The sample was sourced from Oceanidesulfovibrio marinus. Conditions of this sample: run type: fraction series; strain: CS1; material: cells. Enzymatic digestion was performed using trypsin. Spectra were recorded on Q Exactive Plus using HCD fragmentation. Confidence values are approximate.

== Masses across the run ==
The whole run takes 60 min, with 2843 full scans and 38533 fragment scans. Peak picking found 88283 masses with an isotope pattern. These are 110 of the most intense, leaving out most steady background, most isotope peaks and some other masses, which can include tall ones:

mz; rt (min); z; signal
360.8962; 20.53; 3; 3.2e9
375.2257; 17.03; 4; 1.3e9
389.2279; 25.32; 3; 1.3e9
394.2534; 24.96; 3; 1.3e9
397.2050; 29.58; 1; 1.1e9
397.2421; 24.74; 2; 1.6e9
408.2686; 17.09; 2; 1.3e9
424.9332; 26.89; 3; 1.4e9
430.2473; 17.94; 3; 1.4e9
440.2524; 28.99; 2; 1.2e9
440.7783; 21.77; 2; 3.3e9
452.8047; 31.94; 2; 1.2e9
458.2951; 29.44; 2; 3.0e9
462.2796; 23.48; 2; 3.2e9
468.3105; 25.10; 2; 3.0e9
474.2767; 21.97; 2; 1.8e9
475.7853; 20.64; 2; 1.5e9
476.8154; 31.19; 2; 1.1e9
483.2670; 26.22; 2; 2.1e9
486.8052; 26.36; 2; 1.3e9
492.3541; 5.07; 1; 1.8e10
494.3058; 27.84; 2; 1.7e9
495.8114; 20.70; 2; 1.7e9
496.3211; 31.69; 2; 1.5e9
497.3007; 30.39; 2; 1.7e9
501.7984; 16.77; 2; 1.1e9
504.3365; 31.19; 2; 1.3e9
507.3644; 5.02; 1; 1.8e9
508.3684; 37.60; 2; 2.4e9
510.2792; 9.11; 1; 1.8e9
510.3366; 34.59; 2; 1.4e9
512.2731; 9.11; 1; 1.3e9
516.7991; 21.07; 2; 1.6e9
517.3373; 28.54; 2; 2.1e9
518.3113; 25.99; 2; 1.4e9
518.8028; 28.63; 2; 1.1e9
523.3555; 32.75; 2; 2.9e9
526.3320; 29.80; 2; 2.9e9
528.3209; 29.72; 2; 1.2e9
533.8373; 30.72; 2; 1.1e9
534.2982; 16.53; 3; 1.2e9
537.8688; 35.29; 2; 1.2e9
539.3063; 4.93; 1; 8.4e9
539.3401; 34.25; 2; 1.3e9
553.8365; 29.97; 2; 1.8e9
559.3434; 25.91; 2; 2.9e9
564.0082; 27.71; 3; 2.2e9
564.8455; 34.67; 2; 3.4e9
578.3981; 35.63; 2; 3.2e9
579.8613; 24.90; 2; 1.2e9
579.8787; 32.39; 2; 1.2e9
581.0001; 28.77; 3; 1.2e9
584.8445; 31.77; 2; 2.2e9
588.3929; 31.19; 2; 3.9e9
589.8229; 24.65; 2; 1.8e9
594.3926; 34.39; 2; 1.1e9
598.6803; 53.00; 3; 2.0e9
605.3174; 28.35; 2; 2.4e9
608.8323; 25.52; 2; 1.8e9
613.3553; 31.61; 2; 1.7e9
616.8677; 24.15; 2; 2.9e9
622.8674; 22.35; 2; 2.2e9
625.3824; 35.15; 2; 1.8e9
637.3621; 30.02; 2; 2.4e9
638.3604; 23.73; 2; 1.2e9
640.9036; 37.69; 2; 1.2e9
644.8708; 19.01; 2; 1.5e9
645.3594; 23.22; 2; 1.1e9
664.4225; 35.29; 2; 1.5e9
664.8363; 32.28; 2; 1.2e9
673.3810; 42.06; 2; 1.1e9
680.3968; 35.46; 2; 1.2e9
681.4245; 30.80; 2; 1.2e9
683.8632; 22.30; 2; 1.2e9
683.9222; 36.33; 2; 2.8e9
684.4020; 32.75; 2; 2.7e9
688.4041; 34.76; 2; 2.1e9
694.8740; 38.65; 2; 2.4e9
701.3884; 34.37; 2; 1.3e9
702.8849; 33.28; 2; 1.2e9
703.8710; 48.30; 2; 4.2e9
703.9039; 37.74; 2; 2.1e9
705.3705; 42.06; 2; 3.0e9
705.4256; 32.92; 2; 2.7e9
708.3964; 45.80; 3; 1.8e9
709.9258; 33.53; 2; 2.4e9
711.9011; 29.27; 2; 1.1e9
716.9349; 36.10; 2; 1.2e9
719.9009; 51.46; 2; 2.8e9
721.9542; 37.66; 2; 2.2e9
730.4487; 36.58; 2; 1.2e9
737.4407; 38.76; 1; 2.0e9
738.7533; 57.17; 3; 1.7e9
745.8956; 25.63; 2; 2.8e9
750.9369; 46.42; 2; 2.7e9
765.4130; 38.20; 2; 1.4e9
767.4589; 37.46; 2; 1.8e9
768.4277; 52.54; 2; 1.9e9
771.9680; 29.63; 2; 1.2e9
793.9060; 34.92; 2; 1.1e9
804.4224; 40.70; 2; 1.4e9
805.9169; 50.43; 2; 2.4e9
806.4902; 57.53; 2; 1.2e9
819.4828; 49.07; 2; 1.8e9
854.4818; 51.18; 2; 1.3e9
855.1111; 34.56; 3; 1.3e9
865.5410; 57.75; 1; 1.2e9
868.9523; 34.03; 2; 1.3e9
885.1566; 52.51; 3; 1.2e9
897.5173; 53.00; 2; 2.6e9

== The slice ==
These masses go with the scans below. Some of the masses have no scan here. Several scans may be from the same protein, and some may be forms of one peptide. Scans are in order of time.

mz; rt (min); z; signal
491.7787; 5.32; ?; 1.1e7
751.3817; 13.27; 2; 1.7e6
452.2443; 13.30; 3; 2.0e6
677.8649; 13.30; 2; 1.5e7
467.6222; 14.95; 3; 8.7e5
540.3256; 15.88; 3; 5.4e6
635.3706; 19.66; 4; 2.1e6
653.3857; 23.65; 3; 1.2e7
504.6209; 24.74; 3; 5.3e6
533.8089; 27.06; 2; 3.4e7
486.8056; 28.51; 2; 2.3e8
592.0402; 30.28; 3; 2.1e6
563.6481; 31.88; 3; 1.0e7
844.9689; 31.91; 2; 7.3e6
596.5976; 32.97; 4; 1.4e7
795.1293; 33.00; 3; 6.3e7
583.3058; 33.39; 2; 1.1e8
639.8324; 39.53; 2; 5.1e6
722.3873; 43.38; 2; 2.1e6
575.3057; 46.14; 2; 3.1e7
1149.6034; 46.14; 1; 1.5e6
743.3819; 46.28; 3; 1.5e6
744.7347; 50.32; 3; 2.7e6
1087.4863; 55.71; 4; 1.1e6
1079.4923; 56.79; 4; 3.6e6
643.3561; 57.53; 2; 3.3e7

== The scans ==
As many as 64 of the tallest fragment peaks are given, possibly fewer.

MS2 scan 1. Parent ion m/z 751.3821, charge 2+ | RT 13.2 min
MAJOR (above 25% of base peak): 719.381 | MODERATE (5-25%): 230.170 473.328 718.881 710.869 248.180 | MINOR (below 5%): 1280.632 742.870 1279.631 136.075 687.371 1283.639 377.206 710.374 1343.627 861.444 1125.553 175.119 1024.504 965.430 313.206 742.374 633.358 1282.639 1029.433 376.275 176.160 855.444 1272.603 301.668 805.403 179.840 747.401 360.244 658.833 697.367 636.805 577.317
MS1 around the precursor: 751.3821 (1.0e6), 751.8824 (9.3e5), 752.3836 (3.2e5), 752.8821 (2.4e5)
Matched peaks: y1 at 376.275; y2 at 473.328; y3 at 633.358; y4 at 747.401; y5 at 861.444; y6 at 1024.504; y7 at 1125.553; b1 at 377.206; b6 at 1029.433; b3-64 at 577.317; b5-64 at 805.403; b6-64 at 965.430; precursor-64^2+ at 719.381; precursor-18^2+ at 742.374; precursor-17^2+ at 742.870; Y immonium at 136.075; intact tag at 230.170
Proposed peptide: [+229.1629]-M[+15.9949]TYNNC[+57.0215]PK[+229.1629]
Assignment confidence: 0.90

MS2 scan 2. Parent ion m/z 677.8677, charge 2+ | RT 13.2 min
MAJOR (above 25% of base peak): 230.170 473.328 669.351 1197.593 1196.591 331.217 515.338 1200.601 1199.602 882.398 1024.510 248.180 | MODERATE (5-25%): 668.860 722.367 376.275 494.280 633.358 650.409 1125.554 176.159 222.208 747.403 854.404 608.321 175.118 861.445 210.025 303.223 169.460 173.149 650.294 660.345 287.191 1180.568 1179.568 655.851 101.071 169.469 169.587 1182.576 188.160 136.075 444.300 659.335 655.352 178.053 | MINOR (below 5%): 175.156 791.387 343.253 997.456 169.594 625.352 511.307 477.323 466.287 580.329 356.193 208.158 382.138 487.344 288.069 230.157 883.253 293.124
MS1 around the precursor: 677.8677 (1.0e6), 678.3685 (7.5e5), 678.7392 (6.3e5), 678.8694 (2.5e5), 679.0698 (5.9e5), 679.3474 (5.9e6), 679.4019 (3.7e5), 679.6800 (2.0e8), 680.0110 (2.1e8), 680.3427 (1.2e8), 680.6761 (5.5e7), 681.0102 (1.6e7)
Against scan 1, the neutral mass is about 147.03 Da lighter. The two peak together, so the shorter may have broken off the longer in the ion source. Shared peaks include scan 1's y1, y2, y3, y4, y5 and y6. Moved by the same mass: scan 1's b6 to 882.398 (b5 here).
Matched peaks: y1 at 376.275; y2 at 473.328; y3 at 633.358; y4 at 747.403; y5 at 861.445; y6 at 1024.510; b1 at 331.217; b2 at 494.280; b3 at 608.321; b4 at 722.367; b5 at 882.398; a1 at 303.223; a2 at 466.287; a3 at 580.329; a5 at 854.404; precursor-18^2+ at 668.860; precursor-17^2+ at 669.351; Y immonium at 136.075; intact tag at 230.170
Proposed peptide: [+229.1629]-TYNNC[+57.0215]PK[+229.1629]
Assignment confidence: 0.90

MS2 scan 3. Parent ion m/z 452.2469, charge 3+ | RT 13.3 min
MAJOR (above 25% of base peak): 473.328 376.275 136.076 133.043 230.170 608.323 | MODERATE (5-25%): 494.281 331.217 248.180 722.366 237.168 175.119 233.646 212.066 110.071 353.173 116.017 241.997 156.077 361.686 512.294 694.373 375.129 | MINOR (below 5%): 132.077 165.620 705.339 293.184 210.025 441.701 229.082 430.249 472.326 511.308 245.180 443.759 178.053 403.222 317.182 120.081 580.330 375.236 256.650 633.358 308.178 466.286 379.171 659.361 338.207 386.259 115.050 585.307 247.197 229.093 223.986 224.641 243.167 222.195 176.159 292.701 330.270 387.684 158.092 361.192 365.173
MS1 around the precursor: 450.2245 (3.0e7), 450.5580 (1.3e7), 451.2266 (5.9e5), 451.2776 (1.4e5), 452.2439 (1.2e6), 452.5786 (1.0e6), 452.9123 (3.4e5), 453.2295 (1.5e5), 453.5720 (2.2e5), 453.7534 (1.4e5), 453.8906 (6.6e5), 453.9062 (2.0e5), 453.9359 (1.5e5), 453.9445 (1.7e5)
The same neutral mass as scan 2, in a different charge state and at about the same time. The peaks in common include that scan's b1, b2, b3, b4, y1, y2 and y3.
Matched peaks: y1 at 376.275; y2 at 473.328; y2^2+ at 237.168; y3 at 633.358; y3^2+ at 317.182; b1 at 331.217; b2 at 494.281; b3 at 608.323; b4 at 722.366; b4-17 at 705.339; a2 at 466.286; a3 at 580.330; a4 at 694.373; internal-NN at 229.093; C(cam) immonium at 133.043; Y immonium at 136.076; intact tag at 230.170
Proposed peptide: [+229.1629]-TYNNC[+57.0215]PK[+229.1629]
Assignment confidence: 0.98

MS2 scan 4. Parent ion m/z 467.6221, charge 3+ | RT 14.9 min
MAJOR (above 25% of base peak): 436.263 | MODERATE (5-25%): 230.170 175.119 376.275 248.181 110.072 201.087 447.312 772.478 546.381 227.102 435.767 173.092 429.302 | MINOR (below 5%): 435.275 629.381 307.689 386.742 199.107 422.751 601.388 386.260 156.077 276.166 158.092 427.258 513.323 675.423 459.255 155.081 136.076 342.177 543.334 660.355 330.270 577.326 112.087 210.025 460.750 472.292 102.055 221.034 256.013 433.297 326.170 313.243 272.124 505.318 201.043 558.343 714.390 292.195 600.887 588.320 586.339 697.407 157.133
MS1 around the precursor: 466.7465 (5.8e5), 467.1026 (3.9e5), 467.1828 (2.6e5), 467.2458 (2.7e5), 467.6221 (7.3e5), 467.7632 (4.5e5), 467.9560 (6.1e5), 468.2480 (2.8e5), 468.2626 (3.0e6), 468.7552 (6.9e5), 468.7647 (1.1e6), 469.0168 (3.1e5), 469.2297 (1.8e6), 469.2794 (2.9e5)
Matched peaks: y1 at 376.275; y2 at 447.312; y3 at 546.381; y4 at 675.423; y5 at 772.478; y5^2+ at 386.742; y7^2+ at 600.887; b2 at 201.087; b3 at 272.124; b4 at 629.381; y2-18 at 429.302; a2 at 173.092; a4 at 601.388; E immonium at 102.055; intact tag at 230.170
Proposed peptide: AEAK[+229.1629]PEVAK[+229.1629]
Assignment confidence: 0.99

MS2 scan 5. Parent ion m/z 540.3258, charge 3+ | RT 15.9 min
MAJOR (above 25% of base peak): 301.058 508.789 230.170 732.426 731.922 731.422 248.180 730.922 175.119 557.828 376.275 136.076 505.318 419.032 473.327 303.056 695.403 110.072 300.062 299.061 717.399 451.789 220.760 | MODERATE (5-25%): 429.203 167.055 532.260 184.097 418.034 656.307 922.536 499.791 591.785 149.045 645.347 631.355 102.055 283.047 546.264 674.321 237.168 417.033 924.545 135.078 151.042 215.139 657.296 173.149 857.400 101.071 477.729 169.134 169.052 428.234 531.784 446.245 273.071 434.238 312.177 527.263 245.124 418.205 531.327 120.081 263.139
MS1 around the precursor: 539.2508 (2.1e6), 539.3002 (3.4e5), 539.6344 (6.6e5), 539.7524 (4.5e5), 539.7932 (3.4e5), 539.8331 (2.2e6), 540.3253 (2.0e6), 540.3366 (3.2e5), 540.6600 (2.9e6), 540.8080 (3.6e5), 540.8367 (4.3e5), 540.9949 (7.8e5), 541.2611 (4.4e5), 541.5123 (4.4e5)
Matched peaks: y1 at 376.275; y2 at 505.318; y4 at 717.399; b2 at 446.245; b4^2+ at 451.789; b6^2+ at 557.828; b2-18 at 428.234; E immonium at 102.055; intact tag at 230.170
Proposed peptide: [+229.1629]-SEVK[+229.1629]PDEK[+229.1629]
Assignment confidence: 0.90

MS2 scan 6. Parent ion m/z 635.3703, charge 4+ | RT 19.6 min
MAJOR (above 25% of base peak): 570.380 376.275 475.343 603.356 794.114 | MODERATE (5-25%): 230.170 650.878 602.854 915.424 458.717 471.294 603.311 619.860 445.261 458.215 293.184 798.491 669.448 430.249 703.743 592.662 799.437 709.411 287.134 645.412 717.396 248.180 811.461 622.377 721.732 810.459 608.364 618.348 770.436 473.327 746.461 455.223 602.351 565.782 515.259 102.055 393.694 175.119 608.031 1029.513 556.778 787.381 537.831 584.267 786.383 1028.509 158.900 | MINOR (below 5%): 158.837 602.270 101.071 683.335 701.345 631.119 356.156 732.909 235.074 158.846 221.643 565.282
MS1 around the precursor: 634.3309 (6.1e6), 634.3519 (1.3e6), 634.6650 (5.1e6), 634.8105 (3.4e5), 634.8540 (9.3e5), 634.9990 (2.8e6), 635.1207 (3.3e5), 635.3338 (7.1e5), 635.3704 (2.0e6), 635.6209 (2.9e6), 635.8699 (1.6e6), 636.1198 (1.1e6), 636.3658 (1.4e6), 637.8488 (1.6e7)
Matched peaks: y1 at 376.275; y4 at 717.396; y5^2+ at 537.831; y6^2+ at 602.351; y7^2+ at 650.878; y10^2+ at 799.437; y13^3+ at 703.743; b2 at 430.249; b5^2+ at 471.294; b8^2+ at 619.860; b10^2+ at 732.909; b11^3+ at 608.031; b14^3+ at 721.732; y3-17 at 603.311; internal-PEK[+229.1629]PE at 810.459; E immonium at 102.055; intact tag at 230.170; b11^3+ 13C at 608.364
Proposed peptide: [+229.1629]-AEPGK[+229.1629]PAEPEK[+229.1629]PEDK[+229.1629]
Assignment confidence: 0.90

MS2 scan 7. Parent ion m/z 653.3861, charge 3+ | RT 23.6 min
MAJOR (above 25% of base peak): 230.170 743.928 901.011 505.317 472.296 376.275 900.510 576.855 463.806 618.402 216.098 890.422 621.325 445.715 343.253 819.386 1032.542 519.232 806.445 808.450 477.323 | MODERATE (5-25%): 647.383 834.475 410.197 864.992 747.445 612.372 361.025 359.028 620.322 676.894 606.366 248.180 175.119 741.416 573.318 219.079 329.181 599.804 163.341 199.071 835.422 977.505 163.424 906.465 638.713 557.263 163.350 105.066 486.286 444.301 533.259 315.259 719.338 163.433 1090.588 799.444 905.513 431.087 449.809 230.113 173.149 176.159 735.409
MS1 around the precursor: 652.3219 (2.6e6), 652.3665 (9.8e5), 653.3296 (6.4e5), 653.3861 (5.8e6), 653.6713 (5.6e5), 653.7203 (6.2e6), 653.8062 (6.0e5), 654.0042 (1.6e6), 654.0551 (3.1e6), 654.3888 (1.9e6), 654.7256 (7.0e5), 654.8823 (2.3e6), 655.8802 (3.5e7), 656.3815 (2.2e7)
Matched peaks: y1 at 376.275; y2 at 477.323; y3 at 606.366; y4 at 735.409; y5 at 806.445; y7 at 1032.542; y9^2+ at 743.928; y10^2+ at 808.450; b1 at 343.253; b2 at 472.296; b4^2+ at 463.806; b6^2+ at 576.855; b7^2+ at 612.372; b8^2+ at 676.894; b9^2+ at 741.416; y10-18^2+ at 799.444; a1 at 315.259; a2 at 444.301; precursor-18^3+ at 647.383; intact tag at 230.170
Proposed peptide: [+229.1629]-LEPK[+229.1629]PEAEETK[+229.1629]
Assignment confidence: 0.99

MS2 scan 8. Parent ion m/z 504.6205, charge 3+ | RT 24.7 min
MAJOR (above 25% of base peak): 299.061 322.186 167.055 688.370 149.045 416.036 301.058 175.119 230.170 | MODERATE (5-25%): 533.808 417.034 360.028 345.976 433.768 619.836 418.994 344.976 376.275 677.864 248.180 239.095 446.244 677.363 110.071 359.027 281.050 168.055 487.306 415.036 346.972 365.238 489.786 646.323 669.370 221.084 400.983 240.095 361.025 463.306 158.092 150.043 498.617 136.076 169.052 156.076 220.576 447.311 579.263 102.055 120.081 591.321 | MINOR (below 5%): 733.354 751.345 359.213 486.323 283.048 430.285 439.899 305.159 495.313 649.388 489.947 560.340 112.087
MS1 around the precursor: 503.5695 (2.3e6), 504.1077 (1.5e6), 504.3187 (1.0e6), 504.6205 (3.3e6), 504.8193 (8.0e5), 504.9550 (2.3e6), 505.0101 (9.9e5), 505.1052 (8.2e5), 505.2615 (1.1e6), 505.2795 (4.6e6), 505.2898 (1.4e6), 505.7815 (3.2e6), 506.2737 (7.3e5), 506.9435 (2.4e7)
Matched peaks: no ion series assigned
Proposed peptide: no reliable match

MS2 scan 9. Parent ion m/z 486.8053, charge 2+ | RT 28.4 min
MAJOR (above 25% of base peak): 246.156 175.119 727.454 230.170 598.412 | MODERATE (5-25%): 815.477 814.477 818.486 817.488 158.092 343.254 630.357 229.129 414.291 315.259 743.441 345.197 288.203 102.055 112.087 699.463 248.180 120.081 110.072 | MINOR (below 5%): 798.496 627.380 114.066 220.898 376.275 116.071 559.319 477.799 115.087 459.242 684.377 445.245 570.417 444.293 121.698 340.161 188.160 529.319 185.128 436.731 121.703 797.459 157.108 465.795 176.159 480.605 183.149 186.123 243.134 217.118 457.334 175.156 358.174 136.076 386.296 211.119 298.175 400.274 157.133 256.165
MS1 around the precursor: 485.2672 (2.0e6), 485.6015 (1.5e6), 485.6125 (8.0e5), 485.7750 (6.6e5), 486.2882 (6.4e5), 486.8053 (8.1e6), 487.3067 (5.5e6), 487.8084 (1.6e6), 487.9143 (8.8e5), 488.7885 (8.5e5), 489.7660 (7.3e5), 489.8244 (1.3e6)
Matched peaks: y1 at 175.119; y2 at 246.156; y5 at 559.319; y6 at 630.357; b1 at 343.254; b2 at 414.291; b4 at 598.412; b5 at 727.454; b6 at 798.496; y1-18 at 157.108; y1-17 at 158.092; y2-17 at 229.129; y3-17 at 358.174; a1 at 315.259; a2 at 386.296; a3 at 457.334; a4 at 570.417; a5 at 699.463; precursor-18^2+ at 477.799; internal-AL-28 at 157.133; internal-AL at 185.128; internal-LE at 243.134; internal-AAL at 256.165; E immonium at 102.055; R-17 immonium at 112.087; intact tag at 230.170
Proposed peptide: [+229.1629]-LAALEAR
Assignment confidence: 0.90

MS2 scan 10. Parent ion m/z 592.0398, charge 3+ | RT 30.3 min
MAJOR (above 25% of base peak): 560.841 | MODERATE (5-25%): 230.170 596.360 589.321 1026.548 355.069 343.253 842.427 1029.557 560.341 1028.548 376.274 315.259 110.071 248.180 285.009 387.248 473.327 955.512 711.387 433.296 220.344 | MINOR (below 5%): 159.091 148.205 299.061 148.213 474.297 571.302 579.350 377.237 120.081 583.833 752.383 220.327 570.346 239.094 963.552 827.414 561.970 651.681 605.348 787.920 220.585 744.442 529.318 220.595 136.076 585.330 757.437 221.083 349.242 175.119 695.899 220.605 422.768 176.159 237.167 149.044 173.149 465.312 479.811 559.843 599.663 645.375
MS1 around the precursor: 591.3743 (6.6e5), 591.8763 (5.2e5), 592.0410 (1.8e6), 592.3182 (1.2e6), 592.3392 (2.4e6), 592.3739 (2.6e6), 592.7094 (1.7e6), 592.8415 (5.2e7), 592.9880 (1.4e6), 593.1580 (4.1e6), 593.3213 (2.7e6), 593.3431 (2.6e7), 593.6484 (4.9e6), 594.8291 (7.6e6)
Matched peaks: y1 at 376.274; b3^2+ at 387.248; b4^2+ at 422.768; b7^2+ at 579.350; y9-18^2+ at 585.330; b7-18^2+ at 570.346; intact tag at 230.170
Proposed peptide: [+229.1629]-K[+229.1629]ADAIAELQK[+229.1629]
Assignment confidence: 0.35

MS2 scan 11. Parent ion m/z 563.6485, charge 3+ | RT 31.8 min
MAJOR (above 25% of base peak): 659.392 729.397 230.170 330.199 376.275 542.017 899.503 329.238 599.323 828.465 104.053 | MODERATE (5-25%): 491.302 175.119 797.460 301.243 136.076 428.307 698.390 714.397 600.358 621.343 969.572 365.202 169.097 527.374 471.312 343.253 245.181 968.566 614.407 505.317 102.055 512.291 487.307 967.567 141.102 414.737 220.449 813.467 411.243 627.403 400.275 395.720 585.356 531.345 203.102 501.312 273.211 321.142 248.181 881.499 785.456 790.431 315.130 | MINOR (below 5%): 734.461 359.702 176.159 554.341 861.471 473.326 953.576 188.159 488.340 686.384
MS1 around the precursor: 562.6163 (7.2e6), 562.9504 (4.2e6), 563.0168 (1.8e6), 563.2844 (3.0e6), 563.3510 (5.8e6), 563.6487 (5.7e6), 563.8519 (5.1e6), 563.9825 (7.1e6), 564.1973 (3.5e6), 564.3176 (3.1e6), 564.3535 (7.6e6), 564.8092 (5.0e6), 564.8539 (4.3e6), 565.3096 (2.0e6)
Matched peaks: y1 at 376.275; y2 at 491.302; y4 at 659.392; y4^2+ at 330.199; y5 at 790.431; y5^2+ at 395.720; y6 at 861.471; b2 at 400.275; b3 at 471.312; b4 at 600.358; b5 at 729.397; b6 at 828.465; b7 at 899.503; b7-18 at 881.499; a1 at 273.211; internal-PA-28 at 141.102; internal-PA at 169.097; E immonium at 102.055; M immonium at 104.053; intact tag at 230.170
Proposed peptide: [+229.1629]-AVAEEVAMPADK[+229.1629]
Assignment confidence: 0.98

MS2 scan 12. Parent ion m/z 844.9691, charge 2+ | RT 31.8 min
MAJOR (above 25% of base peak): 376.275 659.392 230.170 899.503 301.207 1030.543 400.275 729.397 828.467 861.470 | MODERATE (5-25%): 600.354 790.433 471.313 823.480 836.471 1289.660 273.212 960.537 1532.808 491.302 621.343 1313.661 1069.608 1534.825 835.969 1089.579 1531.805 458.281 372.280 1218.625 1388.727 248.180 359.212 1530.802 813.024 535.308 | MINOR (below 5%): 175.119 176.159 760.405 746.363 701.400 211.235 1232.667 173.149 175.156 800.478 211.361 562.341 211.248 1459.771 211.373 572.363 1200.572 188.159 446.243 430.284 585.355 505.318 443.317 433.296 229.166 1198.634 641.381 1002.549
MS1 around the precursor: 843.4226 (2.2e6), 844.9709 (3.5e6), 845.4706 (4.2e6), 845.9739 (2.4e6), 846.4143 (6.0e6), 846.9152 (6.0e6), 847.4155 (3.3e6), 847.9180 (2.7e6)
The same neutral mass as scan 11, at another charge and at about the same time. Shared peaks include scan 11's b5, b6, b7, y1, y2, y4, y5 and y6.
Matched peaks: y1 at 376.275; y2 at 491.302; y3 at 562.341; y4 at 659.392; y5 at 790.433; y6 at 861.470; y7 at 960.537; y8 at 1089.579; y9 at 1218.625; y10 at 1289.660; y11 at 1388.727; b1 at 301.207; b2 at 400.275; b3 at 471.313; b4 at 600.354; b5 at 729.397; b6 at 828.467; b7 at 899.503; b8 at 1030.543; b10 at 1198.634; b11 at 1313.661; y4-18 at 641.381; a1 at 273.212; a2 at 372.280; a3 at 443.317; a4 at 572.363; a5 at 701.400; a8 at 1002.549; precursor-18^2+ at 835.969; intact tag at 230.170; precursor-18^2+ 13C at 836.471
Proposed peptide: [+229.1629]-AVAEEVAMPADK[+229.1629]
Assignment confidence: 0.99

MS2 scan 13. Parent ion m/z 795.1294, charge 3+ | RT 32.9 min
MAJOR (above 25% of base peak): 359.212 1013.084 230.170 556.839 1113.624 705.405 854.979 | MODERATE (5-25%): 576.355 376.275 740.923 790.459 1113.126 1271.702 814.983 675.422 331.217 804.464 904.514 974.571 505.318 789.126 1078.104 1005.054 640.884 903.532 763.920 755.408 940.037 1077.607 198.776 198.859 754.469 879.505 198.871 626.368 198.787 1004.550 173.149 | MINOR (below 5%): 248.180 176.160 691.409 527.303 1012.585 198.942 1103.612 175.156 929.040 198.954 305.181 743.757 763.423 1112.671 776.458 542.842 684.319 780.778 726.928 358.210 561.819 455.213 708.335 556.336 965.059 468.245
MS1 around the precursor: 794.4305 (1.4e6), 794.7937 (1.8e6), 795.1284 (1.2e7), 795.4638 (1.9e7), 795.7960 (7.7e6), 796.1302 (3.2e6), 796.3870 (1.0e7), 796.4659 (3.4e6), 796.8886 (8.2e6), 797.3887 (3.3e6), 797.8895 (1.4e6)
Matched peaks: y1 at 376.275; y2 at 505.318; y3 at 576.355; y4 at 675.422; y5 at 804.464; y6 at 903.532; y7 at 974.571; y8 at 1103.612; y10 at 1271.702; y11^2+ at 814.983; y12^2+ at 879.505; y13^2+ at 929.040; y15^2+ at 1013.084; b1 at 359.212; b3 at 527.303; b4 at 626.368; b5 at 755.408; b6 at 1112.671; b6^2+ at 556.839; b8^2+ at 640.884; b9^2+ at 705.405; b10^2+ at 740.923; b11^2+ at 790.459; b12^2+ at 854.979; b13^2+ at 904.514; b14^2+ at 940.037; b15^2+ at 1004.550; a1 at 331.217; precursor-18^3+ at 789.126; internal-PAEAV at 468.245; internal-PAVEK[+229.1629] at 754.469; intact tag at 230.170; b15^2+ 13C at 1005.054
Proposed peptide: [+229.1629]-EPAVEK[+229.1629]PAEAVEVAEK[+229.1629]
Assignment confidence: 0.99

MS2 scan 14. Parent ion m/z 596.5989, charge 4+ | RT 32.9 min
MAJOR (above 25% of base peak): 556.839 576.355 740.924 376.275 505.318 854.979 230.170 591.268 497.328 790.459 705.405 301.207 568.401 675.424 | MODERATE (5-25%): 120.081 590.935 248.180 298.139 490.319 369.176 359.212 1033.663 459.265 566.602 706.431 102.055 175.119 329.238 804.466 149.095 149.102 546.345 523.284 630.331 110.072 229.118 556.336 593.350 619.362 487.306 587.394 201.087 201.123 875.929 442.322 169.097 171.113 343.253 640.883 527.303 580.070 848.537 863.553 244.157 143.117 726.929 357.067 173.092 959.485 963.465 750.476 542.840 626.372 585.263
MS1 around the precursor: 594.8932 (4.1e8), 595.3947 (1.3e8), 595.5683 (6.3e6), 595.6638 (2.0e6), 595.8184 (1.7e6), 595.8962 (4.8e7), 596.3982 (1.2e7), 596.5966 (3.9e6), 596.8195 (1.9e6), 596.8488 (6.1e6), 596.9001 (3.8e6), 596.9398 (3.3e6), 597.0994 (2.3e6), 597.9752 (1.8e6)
The same neutral mass as scan 13, at another charge and at about the same time. Recurring here: that scan's b10^2+, b11^2+, b12^2+, y1, y2, y3, y4 and y5.
Matched peaks: y1 at 376.275; y2 at 505.318; y3 at 576.355; y4 at 675.424; y5 at 804.466; b1 at 359.212; b3 at 527.303; b4 at 626.372; b6^2+ at 556.839; b8^2+ at 640.883; b9^2+ at 705.405; b10^2+ at 740.924; b11^2+ at 790.459; b12^2+ at 854.979; y2-18 at 487.306; y2-18^2+ at 244.157; internal-AV-28 at 143.117; internal-PA at 169.097; internal-AV at 171.113; internal-AE-28 at 173.092; internal-AE at 201.087; internal-VE-28 at 201.123; internal-VE at 229.118; internal-PAE at 298.139; internal-PAEA at 369.176; E immonium at 102.055; intact tag at 230.170
Proposed peptide: [+229.1629]-EPAVEK[+229.1629]PAEAVEVAEK[+229.1629]
Assignment confidence: 0.99

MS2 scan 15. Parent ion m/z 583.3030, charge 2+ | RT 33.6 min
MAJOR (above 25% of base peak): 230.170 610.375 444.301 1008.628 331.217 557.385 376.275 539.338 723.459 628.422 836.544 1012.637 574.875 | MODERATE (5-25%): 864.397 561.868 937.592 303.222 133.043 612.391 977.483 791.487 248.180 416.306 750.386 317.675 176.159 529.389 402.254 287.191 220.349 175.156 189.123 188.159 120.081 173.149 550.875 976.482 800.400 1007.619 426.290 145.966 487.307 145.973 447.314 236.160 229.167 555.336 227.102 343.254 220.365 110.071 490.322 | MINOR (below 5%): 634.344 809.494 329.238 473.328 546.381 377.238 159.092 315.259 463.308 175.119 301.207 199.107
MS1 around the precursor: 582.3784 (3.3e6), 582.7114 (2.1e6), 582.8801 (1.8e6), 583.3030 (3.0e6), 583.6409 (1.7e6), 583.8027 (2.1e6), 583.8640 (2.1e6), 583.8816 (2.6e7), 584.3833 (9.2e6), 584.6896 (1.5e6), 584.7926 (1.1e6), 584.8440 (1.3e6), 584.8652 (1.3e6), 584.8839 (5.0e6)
Matched peaks: y2 at 189.123; b1 at 329.238; b3 at 487.307; b4 at 634.344; b6 at 864.397; b7 at 977.483; b6-64 at 800.400; intact tag at 230.170
Proposed peptide: [+229.1629]-VSAM[+15.9949]DDLIG
Assignment confidence: 0.90

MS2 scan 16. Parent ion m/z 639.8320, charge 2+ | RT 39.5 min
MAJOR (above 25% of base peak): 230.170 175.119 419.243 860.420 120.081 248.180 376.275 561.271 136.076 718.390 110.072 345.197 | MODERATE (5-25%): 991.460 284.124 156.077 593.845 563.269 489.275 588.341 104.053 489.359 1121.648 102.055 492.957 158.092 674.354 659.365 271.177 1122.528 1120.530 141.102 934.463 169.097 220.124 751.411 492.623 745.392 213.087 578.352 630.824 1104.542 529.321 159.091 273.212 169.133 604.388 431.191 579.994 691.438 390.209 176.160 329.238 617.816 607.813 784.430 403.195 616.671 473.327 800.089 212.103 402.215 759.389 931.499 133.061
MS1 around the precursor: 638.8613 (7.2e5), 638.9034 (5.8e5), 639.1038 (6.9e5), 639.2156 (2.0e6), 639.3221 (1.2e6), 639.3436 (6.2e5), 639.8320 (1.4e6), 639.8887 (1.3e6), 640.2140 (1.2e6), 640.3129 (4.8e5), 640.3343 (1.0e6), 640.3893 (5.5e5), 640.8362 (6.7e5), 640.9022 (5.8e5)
Matched peaks: y1 at 175.119; y3 at 419.243; y6 at 718.390; y8 at 934.463; b1 at 345.197; b3 at 561.271; b4 at 674.354; b5 at 745.392; b6 at 860.420; b7 at 991.460; b8 at 1104.542; y1-17 at 158.092; y2-17 at 271.177; y3-17 at 402.215; precursor-18^2+ at 630.824; M immonium at 104.053; intact tag at 230.170
Proposed peptide: [+229.1629]-DTDLADMLR
Assignment confidence: 0.99

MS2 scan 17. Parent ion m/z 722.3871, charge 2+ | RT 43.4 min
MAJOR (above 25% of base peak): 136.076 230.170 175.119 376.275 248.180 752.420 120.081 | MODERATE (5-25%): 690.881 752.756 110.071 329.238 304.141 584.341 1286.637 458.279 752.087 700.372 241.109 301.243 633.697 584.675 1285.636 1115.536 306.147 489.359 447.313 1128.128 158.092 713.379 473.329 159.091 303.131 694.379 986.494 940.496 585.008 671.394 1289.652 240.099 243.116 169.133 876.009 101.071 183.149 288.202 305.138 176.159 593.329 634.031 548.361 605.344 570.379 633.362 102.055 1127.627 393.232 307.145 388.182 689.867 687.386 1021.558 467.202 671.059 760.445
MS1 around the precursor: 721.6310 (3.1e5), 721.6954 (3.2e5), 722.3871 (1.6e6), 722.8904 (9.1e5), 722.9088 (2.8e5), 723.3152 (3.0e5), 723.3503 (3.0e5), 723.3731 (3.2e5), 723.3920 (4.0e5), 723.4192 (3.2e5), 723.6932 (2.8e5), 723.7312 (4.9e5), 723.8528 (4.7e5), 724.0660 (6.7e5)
Matched peaks: y1 at 175.119; y8 at 986.494; y9 at 1115.536; b1 at 329.238; b2 at 458.279; b3 at 605.344; b4 at 752.420; b6 at 940.496; y1-17 at 158.092; y3-17 at 388.182; b7-18 at 1021.558; a1 at 301.243; precursor-18^2+ at 713.379; E immonium at 102.055; F immonium at 120.081; intact tag at 230.170
Proposed peptide: [+229.1629]-VEFFTSVTER
Assignment confidence: 0.99

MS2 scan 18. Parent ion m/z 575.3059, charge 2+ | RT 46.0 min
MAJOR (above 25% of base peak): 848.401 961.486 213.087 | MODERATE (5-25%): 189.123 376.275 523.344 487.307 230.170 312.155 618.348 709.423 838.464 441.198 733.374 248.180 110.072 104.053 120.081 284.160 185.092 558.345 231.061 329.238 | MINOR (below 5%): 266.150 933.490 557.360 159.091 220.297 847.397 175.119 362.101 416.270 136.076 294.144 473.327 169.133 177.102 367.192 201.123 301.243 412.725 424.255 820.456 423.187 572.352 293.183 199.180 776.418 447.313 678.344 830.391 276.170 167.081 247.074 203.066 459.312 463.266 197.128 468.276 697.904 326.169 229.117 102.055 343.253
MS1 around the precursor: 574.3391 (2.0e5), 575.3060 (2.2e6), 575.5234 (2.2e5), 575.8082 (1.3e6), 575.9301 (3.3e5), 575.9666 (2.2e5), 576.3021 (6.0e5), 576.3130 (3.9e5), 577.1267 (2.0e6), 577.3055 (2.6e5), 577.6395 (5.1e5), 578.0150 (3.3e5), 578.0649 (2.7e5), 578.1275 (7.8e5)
Compared with scan 15, this peptide measures about 15.99 Da lighter. The peaks in common include that scan's b1, b3 and y2. Shifted by that mass: that scan's b4 to 618.348, b6 to 848.401, b7 to 961.486.
Matched peaks: y2 at 189.123; b1 at 329.238; b2 at 416.270; b3 at 487.307; b4 at 618.348; b5 at 733.374; b6 at 848.401; b7 at 961.486; b6-18 at 830.391; a1 at 301.243; a3 at 459.312; a7 at 933.490; internal-DL-28 at 201.123; internal-DD-28 at 203.066; internal-DL at 229.117; internal-DD at 231.061; internal-MD at 247.074; internal-MDD at 362.101; M immonium at 104.053; intact tag at 230.170
Proposed peptide: [+229.1629]-VSAMDDLIG
Assignment confidence: 0.99

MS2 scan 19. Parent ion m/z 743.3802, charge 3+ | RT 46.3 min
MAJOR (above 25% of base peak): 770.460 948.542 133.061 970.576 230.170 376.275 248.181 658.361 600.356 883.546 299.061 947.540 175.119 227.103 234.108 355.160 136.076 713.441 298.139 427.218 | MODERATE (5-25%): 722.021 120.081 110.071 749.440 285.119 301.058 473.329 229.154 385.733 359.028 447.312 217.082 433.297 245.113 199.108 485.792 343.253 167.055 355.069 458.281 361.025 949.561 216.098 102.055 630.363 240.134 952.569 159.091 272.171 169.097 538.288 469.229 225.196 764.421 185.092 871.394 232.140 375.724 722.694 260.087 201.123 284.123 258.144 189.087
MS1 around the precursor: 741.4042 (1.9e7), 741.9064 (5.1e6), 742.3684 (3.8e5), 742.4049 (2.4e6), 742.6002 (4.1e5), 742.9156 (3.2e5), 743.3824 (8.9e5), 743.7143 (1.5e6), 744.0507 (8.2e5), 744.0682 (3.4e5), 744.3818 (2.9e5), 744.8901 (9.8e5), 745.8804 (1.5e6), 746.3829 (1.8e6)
Matched peaks: y1 at 133.061; y2 at 234.108; b1 at 343.253; b2 at 458.281; b4 at 600.356; b5 at 713.441; b6 at 770.460; b7 at 883.546; b8 at 970.576; y2-18 at 216.098; y2-17 at 217.082; b8-18 at 952.569; internal-PAA at 240.134; internal-GLS at 258.144; internal-PEA at 298.139; internal-PEAG at 355.160; internal-LSPE at 427.218; E immonium at 102.055; intact tag at 230.170
Proposed peptide: [+229.1629]-LDAALGLSPEAGPAADSAASTN
Assignment confidence: 0.90

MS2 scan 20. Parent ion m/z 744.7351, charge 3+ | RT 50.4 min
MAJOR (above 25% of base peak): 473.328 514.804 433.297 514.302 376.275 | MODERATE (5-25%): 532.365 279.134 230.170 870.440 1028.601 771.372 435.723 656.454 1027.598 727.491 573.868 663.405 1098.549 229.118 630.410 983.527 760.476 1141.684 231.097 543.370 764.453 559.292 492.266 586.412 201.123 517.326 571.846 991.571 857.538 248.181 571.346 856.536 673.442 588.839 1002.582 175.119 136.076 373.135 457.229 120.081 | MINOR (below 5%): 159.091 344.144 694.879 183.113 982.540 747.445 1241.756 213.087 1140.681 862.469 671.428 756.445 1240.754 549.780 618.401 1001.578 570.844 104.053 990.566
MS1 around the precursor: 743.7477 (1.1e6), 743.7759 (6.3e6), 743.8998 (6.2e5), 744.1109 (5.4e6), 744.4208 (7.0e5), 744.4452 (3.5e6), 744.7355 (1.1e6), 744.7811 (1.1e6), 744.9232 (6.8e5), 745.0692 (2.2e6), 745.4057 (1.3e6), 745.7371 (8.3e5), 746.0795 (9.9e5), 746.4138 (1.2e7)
Matched peaks: y1 at 376.275; y2 at 433.297; y3 at 532.365; y4 at 663.405; y5 at 764.453; b3 at 559.292; b5 at 771.372; b6 at 870.440; b7 at 983.527; b8 at 1098.549; internal-DLD at 344.144; internal-LDLD at 457.229; M immonium at 104.053; intact tag at 230.170
Proposed peptide: [+229.1629]-AEEPDVLDLDAATMVGK[+229.1629]
Assignment confidence: 0.99
Probable second peptide in the scan: [+229.1629]-SLILAENGLVTESSLPK[+229.1629] (3+), giving y2 at 473.328; b3 at 543.370; y3 at 586.412; b4 at 656.454; y4 at 673.442; b5 at 727.491; y5 at 760.476; b6 at 856.536; y7 at 990.566; b8 at 1027.598; b9 at 1140.681

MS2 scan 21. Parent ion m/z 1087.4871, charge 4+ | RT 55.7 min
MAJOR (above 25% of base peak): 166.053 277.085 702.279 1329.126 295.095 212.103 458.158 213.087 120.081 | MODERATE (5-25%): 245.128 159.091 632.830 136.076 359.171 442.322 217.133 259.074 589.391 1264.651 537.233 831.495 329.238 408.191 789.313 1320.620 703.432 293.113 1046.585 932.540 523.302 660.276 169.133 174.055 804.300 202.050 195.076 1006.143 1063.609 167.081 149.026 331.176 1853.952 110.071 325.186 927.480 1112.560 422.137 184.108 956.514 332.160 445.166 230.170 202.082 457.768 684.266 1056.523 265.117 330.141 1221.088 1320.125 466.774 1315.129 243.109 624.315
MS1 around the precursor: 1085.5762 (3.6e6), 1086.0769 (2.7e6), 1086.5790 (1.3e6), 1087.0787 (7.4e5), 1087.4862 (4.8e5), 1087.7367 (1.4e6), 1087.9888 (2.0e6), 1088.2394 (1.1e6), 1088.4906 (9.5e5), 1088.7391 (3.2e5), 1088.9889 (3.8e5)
Matched peaks: y1 at 166.053; y2 at 295.095; y3 at 458.158; y5 at 702.279; y6 at 789.313; b1 at 329.238; b2 at 442.322; b3 at 589.391; b4 at 703.432; b5 at 831.495; b6 at 932.540; b7 at 1046.585; b8 at 1264.651; b14 at 1853.952; b14^2+ at 927.480; b17^2+ at 1112.560; b19^2+ at 1221.088; b21^2+ at 1329.126; y2-18 at 277.085; y5-18 at 684.266; b21-18^2+ at 1320.125; b21-17^2+ at 1320.620; internal-PN-28 at 184.108; internal-NS at 202.082; internal-PN at 212.103; internal-PF-28 at 217.133; internal-NQ at 243.109; internal-PF at 245.128; internal-YE-28 at 265.117; internal-YE at 293.113; internal-PVQ at 325.186; internal-QNS at 330.141; internal-SPF at 332.160; internal-PNF at 359.171; internal-PFY at 408.191; internal-DQNS at 445.166; internal-PFYE at 537.233; internal-PNFWD at 660.276; H immonium at 110.071; F immonium at 120.081; Y immonium at 136.076; W immonium at 159.091; intact tag at 230.170
Proposed peptide: [+229.1629]-VLFNQTNW[+31.9898]PVQAGHPC[+57.0215]IGC[+57.0215]SEPNFWDQNSPFYEM[+15.9949]
Assignment confidence: 0.90

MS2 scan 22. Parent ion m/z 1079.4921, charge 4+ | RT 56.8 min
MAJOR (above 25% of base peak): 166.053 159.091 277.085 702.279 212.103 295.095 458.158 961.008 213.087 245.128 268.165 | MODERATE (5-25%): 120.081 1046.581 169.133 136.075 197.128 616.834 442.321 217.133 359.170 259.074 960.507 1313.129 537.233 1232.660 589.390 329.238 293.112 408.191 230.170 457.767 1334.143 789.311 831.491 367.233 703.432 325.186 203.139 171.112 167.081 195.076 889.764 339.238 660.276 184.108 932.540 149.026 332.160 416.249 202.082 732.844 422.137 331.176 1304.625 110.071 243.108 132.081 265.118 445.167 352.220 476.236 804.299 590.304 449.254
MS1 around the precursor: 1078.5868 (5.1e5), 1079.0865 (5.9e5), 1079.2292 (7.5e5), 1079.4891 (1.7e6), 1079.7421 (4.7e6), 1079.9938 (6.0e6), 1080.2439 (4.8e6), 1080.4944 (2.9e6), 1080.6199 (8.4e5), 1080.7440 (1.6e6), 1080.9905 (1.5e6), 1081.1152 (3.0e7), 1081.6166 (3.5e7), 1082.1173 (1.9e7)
Relative to scan 21, the neutral mass is about 31.98 Da lighter. Shared peaks include scan 21's b5, b6, b7, y1, y2, y3, y5 and y6. Shifted by that mass, divided by the ion's charge: that scan's b8 to 1232.660, b21^2+ to 1313.129.
Matched peaks: y1 at 166.053; y2 at 295.095; y3 at 458.158; y5 at 702.279; y6 at 789.311; b1 at 329.238; b2 at 442.321; b3 at 589.390; b4 at 703.432; b5 at 831.491; b6 at 932.540; b7 at 1046.581; b8 at 1232.660; b21^2+ at 1313.129; y2-18 at 277.085; b21-17^2+ at 1304.625; internal-PV-28 at 169.133; internal-IG at 171.112; internal-PN-28 at 184.108; internal-PV at 197.128; internal-NS at 202.082; internal-PN at 212.103; internal-PF-28 at 217.133; internal-NQ at 243.108; internal-PF at 245.128; internal-YE-28 at 265.118; internal-YE at 293.112; internal-PVQ at 325.186; internal-SPF at 332.160; internal-PNF at 359.170; internal-PFY at 408.191; internal-DQNS at 445.167; internal-PFYE at 537.233; internal-PVQAGH at 590.304; internal-PNFWD at 660.276; H immonium at 110.071; F immonium at 120.081; Y immonium at 136.075; W immonium at 159.091; intact tag at 230.170
Proposed peptide: [+229.1629]-VLFNQTNWPVQAGHPC[+57.0215]IGC[+57.0215]SEPNFWDQNSPFYEM[+15.9949]
Assignment confidence: 0.90

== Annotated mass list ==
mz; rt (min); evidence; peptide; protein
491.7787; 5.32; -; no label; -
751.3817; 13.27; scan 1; [+229.1629]-M[+15.9949]TYNNC[+57.0215]PK[+229.1629]; cytochrome-c3 hydrogenase (A0A6P1ZIM3)
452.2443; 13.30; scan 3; [+229.1629]-TYNNC[+57.0215]PK[+229.1629]; cytochrome-c3 hydrogenase (A0A6P1ZIM3)
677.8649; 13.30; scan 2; [+229.1629]-TYNNC[+57.0215]PK[+229.1629]; cytochrome-c3 hydrogenase (A0A6P1ZIM3)
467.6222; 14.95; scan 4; AEAK[+229.1629]PEVAK[+229.1629]; MerR family transcriptional regulator (A0ABX6NA40)
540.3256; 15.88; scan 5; [+229.1629]-SEVK[+229.1629]PDEK[+229.1629]; MerR family transcriptional regulator (A0ABX6NA40)
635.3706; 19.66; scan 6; [+229.1629]-AEPGK[+229.1629]PAEPEK[+229.1629]PEDK[+229.1629]; MerR family transcriptional regulator (A0ABX6NA40)
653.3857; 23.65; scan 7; [+229.1629]-LEPK[+229.1629]PEAEETK[+229.1629]; MerR family transcriptional regulator (A0ABX6NA40)
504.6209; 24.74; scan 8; no label; -
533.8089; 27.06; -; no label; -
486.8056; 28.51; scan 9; [+229.1629]-LAALEAR; MerR family transcriptional regulator (A0ABX6NA40)
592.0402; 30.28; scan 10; [+229.1629]-K[+229.1629]ADAIAELQK[+229.1629] (only a guess); MerR family transcriptional regulator (A0ABX6NA40), if the peptide is right
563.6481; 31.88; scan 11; [+229.1629]-AVAEEVAMPADK[+229.1629]; MerR family transcriptional regulator (A0ABX6NA40)
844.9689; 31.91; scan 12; [+229.1629]-AVAEEVAMPADK[+229.1629]; MerR family transcriptional regulator (A0ABX6NA40)
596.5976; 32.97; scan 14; [+229.1629]-EPAVEK[+229.1629]PAEAVEVAEK[+229.1629]; MerR family transcriptional regulator (A0ABX6NA40)
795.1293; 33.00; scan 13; [+229.1629]-EPAVEK[+229.1629]PAEAVEVAEK[+229.1629]; MerR family transcriptional regulator (A0ABX6NA40)
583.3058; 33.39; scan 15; [+229.1629]-VSAM[+15.9949]DDLIG; MerR family transcriptional regulator (A0ABX6NA40)
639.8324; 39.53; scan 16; [+229.1629]-DTDLADMLR; MerR family transcriptional regulator (A0ABX6NA40)
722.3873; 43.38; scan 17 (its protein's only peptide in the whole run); [+229.1629]-VEFFTSVTER; Tripartite tricarboxylate transporter TctB family protein (A0A6P1ZQG1) (rests on one peptide)
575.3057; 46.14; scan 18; [+229.1629]-VSAMDDLIG; MerR family transcriptional regulator (A0ABX6NA40)
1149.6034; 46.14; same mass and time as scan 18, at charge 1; [+229.1629]-VSAMDDLIG; MerR family transcriptional regulator (A0ABX6NA40)
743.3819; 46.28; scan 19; [+229.1629]-LDAALGLSPEAGPAADSAASTN; MerR family transcriptional regulator (A0ABX6NA40)
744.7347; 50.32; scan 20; [+229.1629]-AEEPDVLDLDAATMVGK[+229.1629]; MerR family transcriptional regulator (A0ABX6NA40)
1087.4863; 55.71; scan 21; [+229.1629]-VLFNQTNW[+31.9898]PVQAGHPC[+57.0215]IGC[+57.0215]SEPNFWDQNSPFYEM[+15.9949]; cytochrome-c3 hydrogenase (A0A6P1ZIM3)
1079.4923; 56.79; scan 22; [+229.1629]-VLFNQTNWPVQAGHPC[+57.0215]IGC[+57.0215]SEPNFWDQNSPFYEM[+15.9949]; cytochrome-c3 hydrogenase (A0A6P1ZIM3)
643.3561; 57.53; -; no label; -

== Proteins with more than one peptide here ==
- Scans 1, 2, 3, 21 and 22: 3 peptides of cytochrome-c3 hydrogenase (DQK91_07030, A0A6P1ZIM3). These scans cover residues 273-314 of its 314 residues.
- Scans 4, 5, 6, 7, 9, 11, 12, 13, 14, 15, 16, 18, 19 and 20: 11 peptides of MerR family transcriptional regulator (E8L03_00330, A0ABX6NA40). These scans cover residues 88-96, 121-149, 275-286, 304-318, 421-431, 562-569, 590-598, 757-773, 1029-1044 and 1217-1225 of its 1225 residues. Scan 10 may belong here too.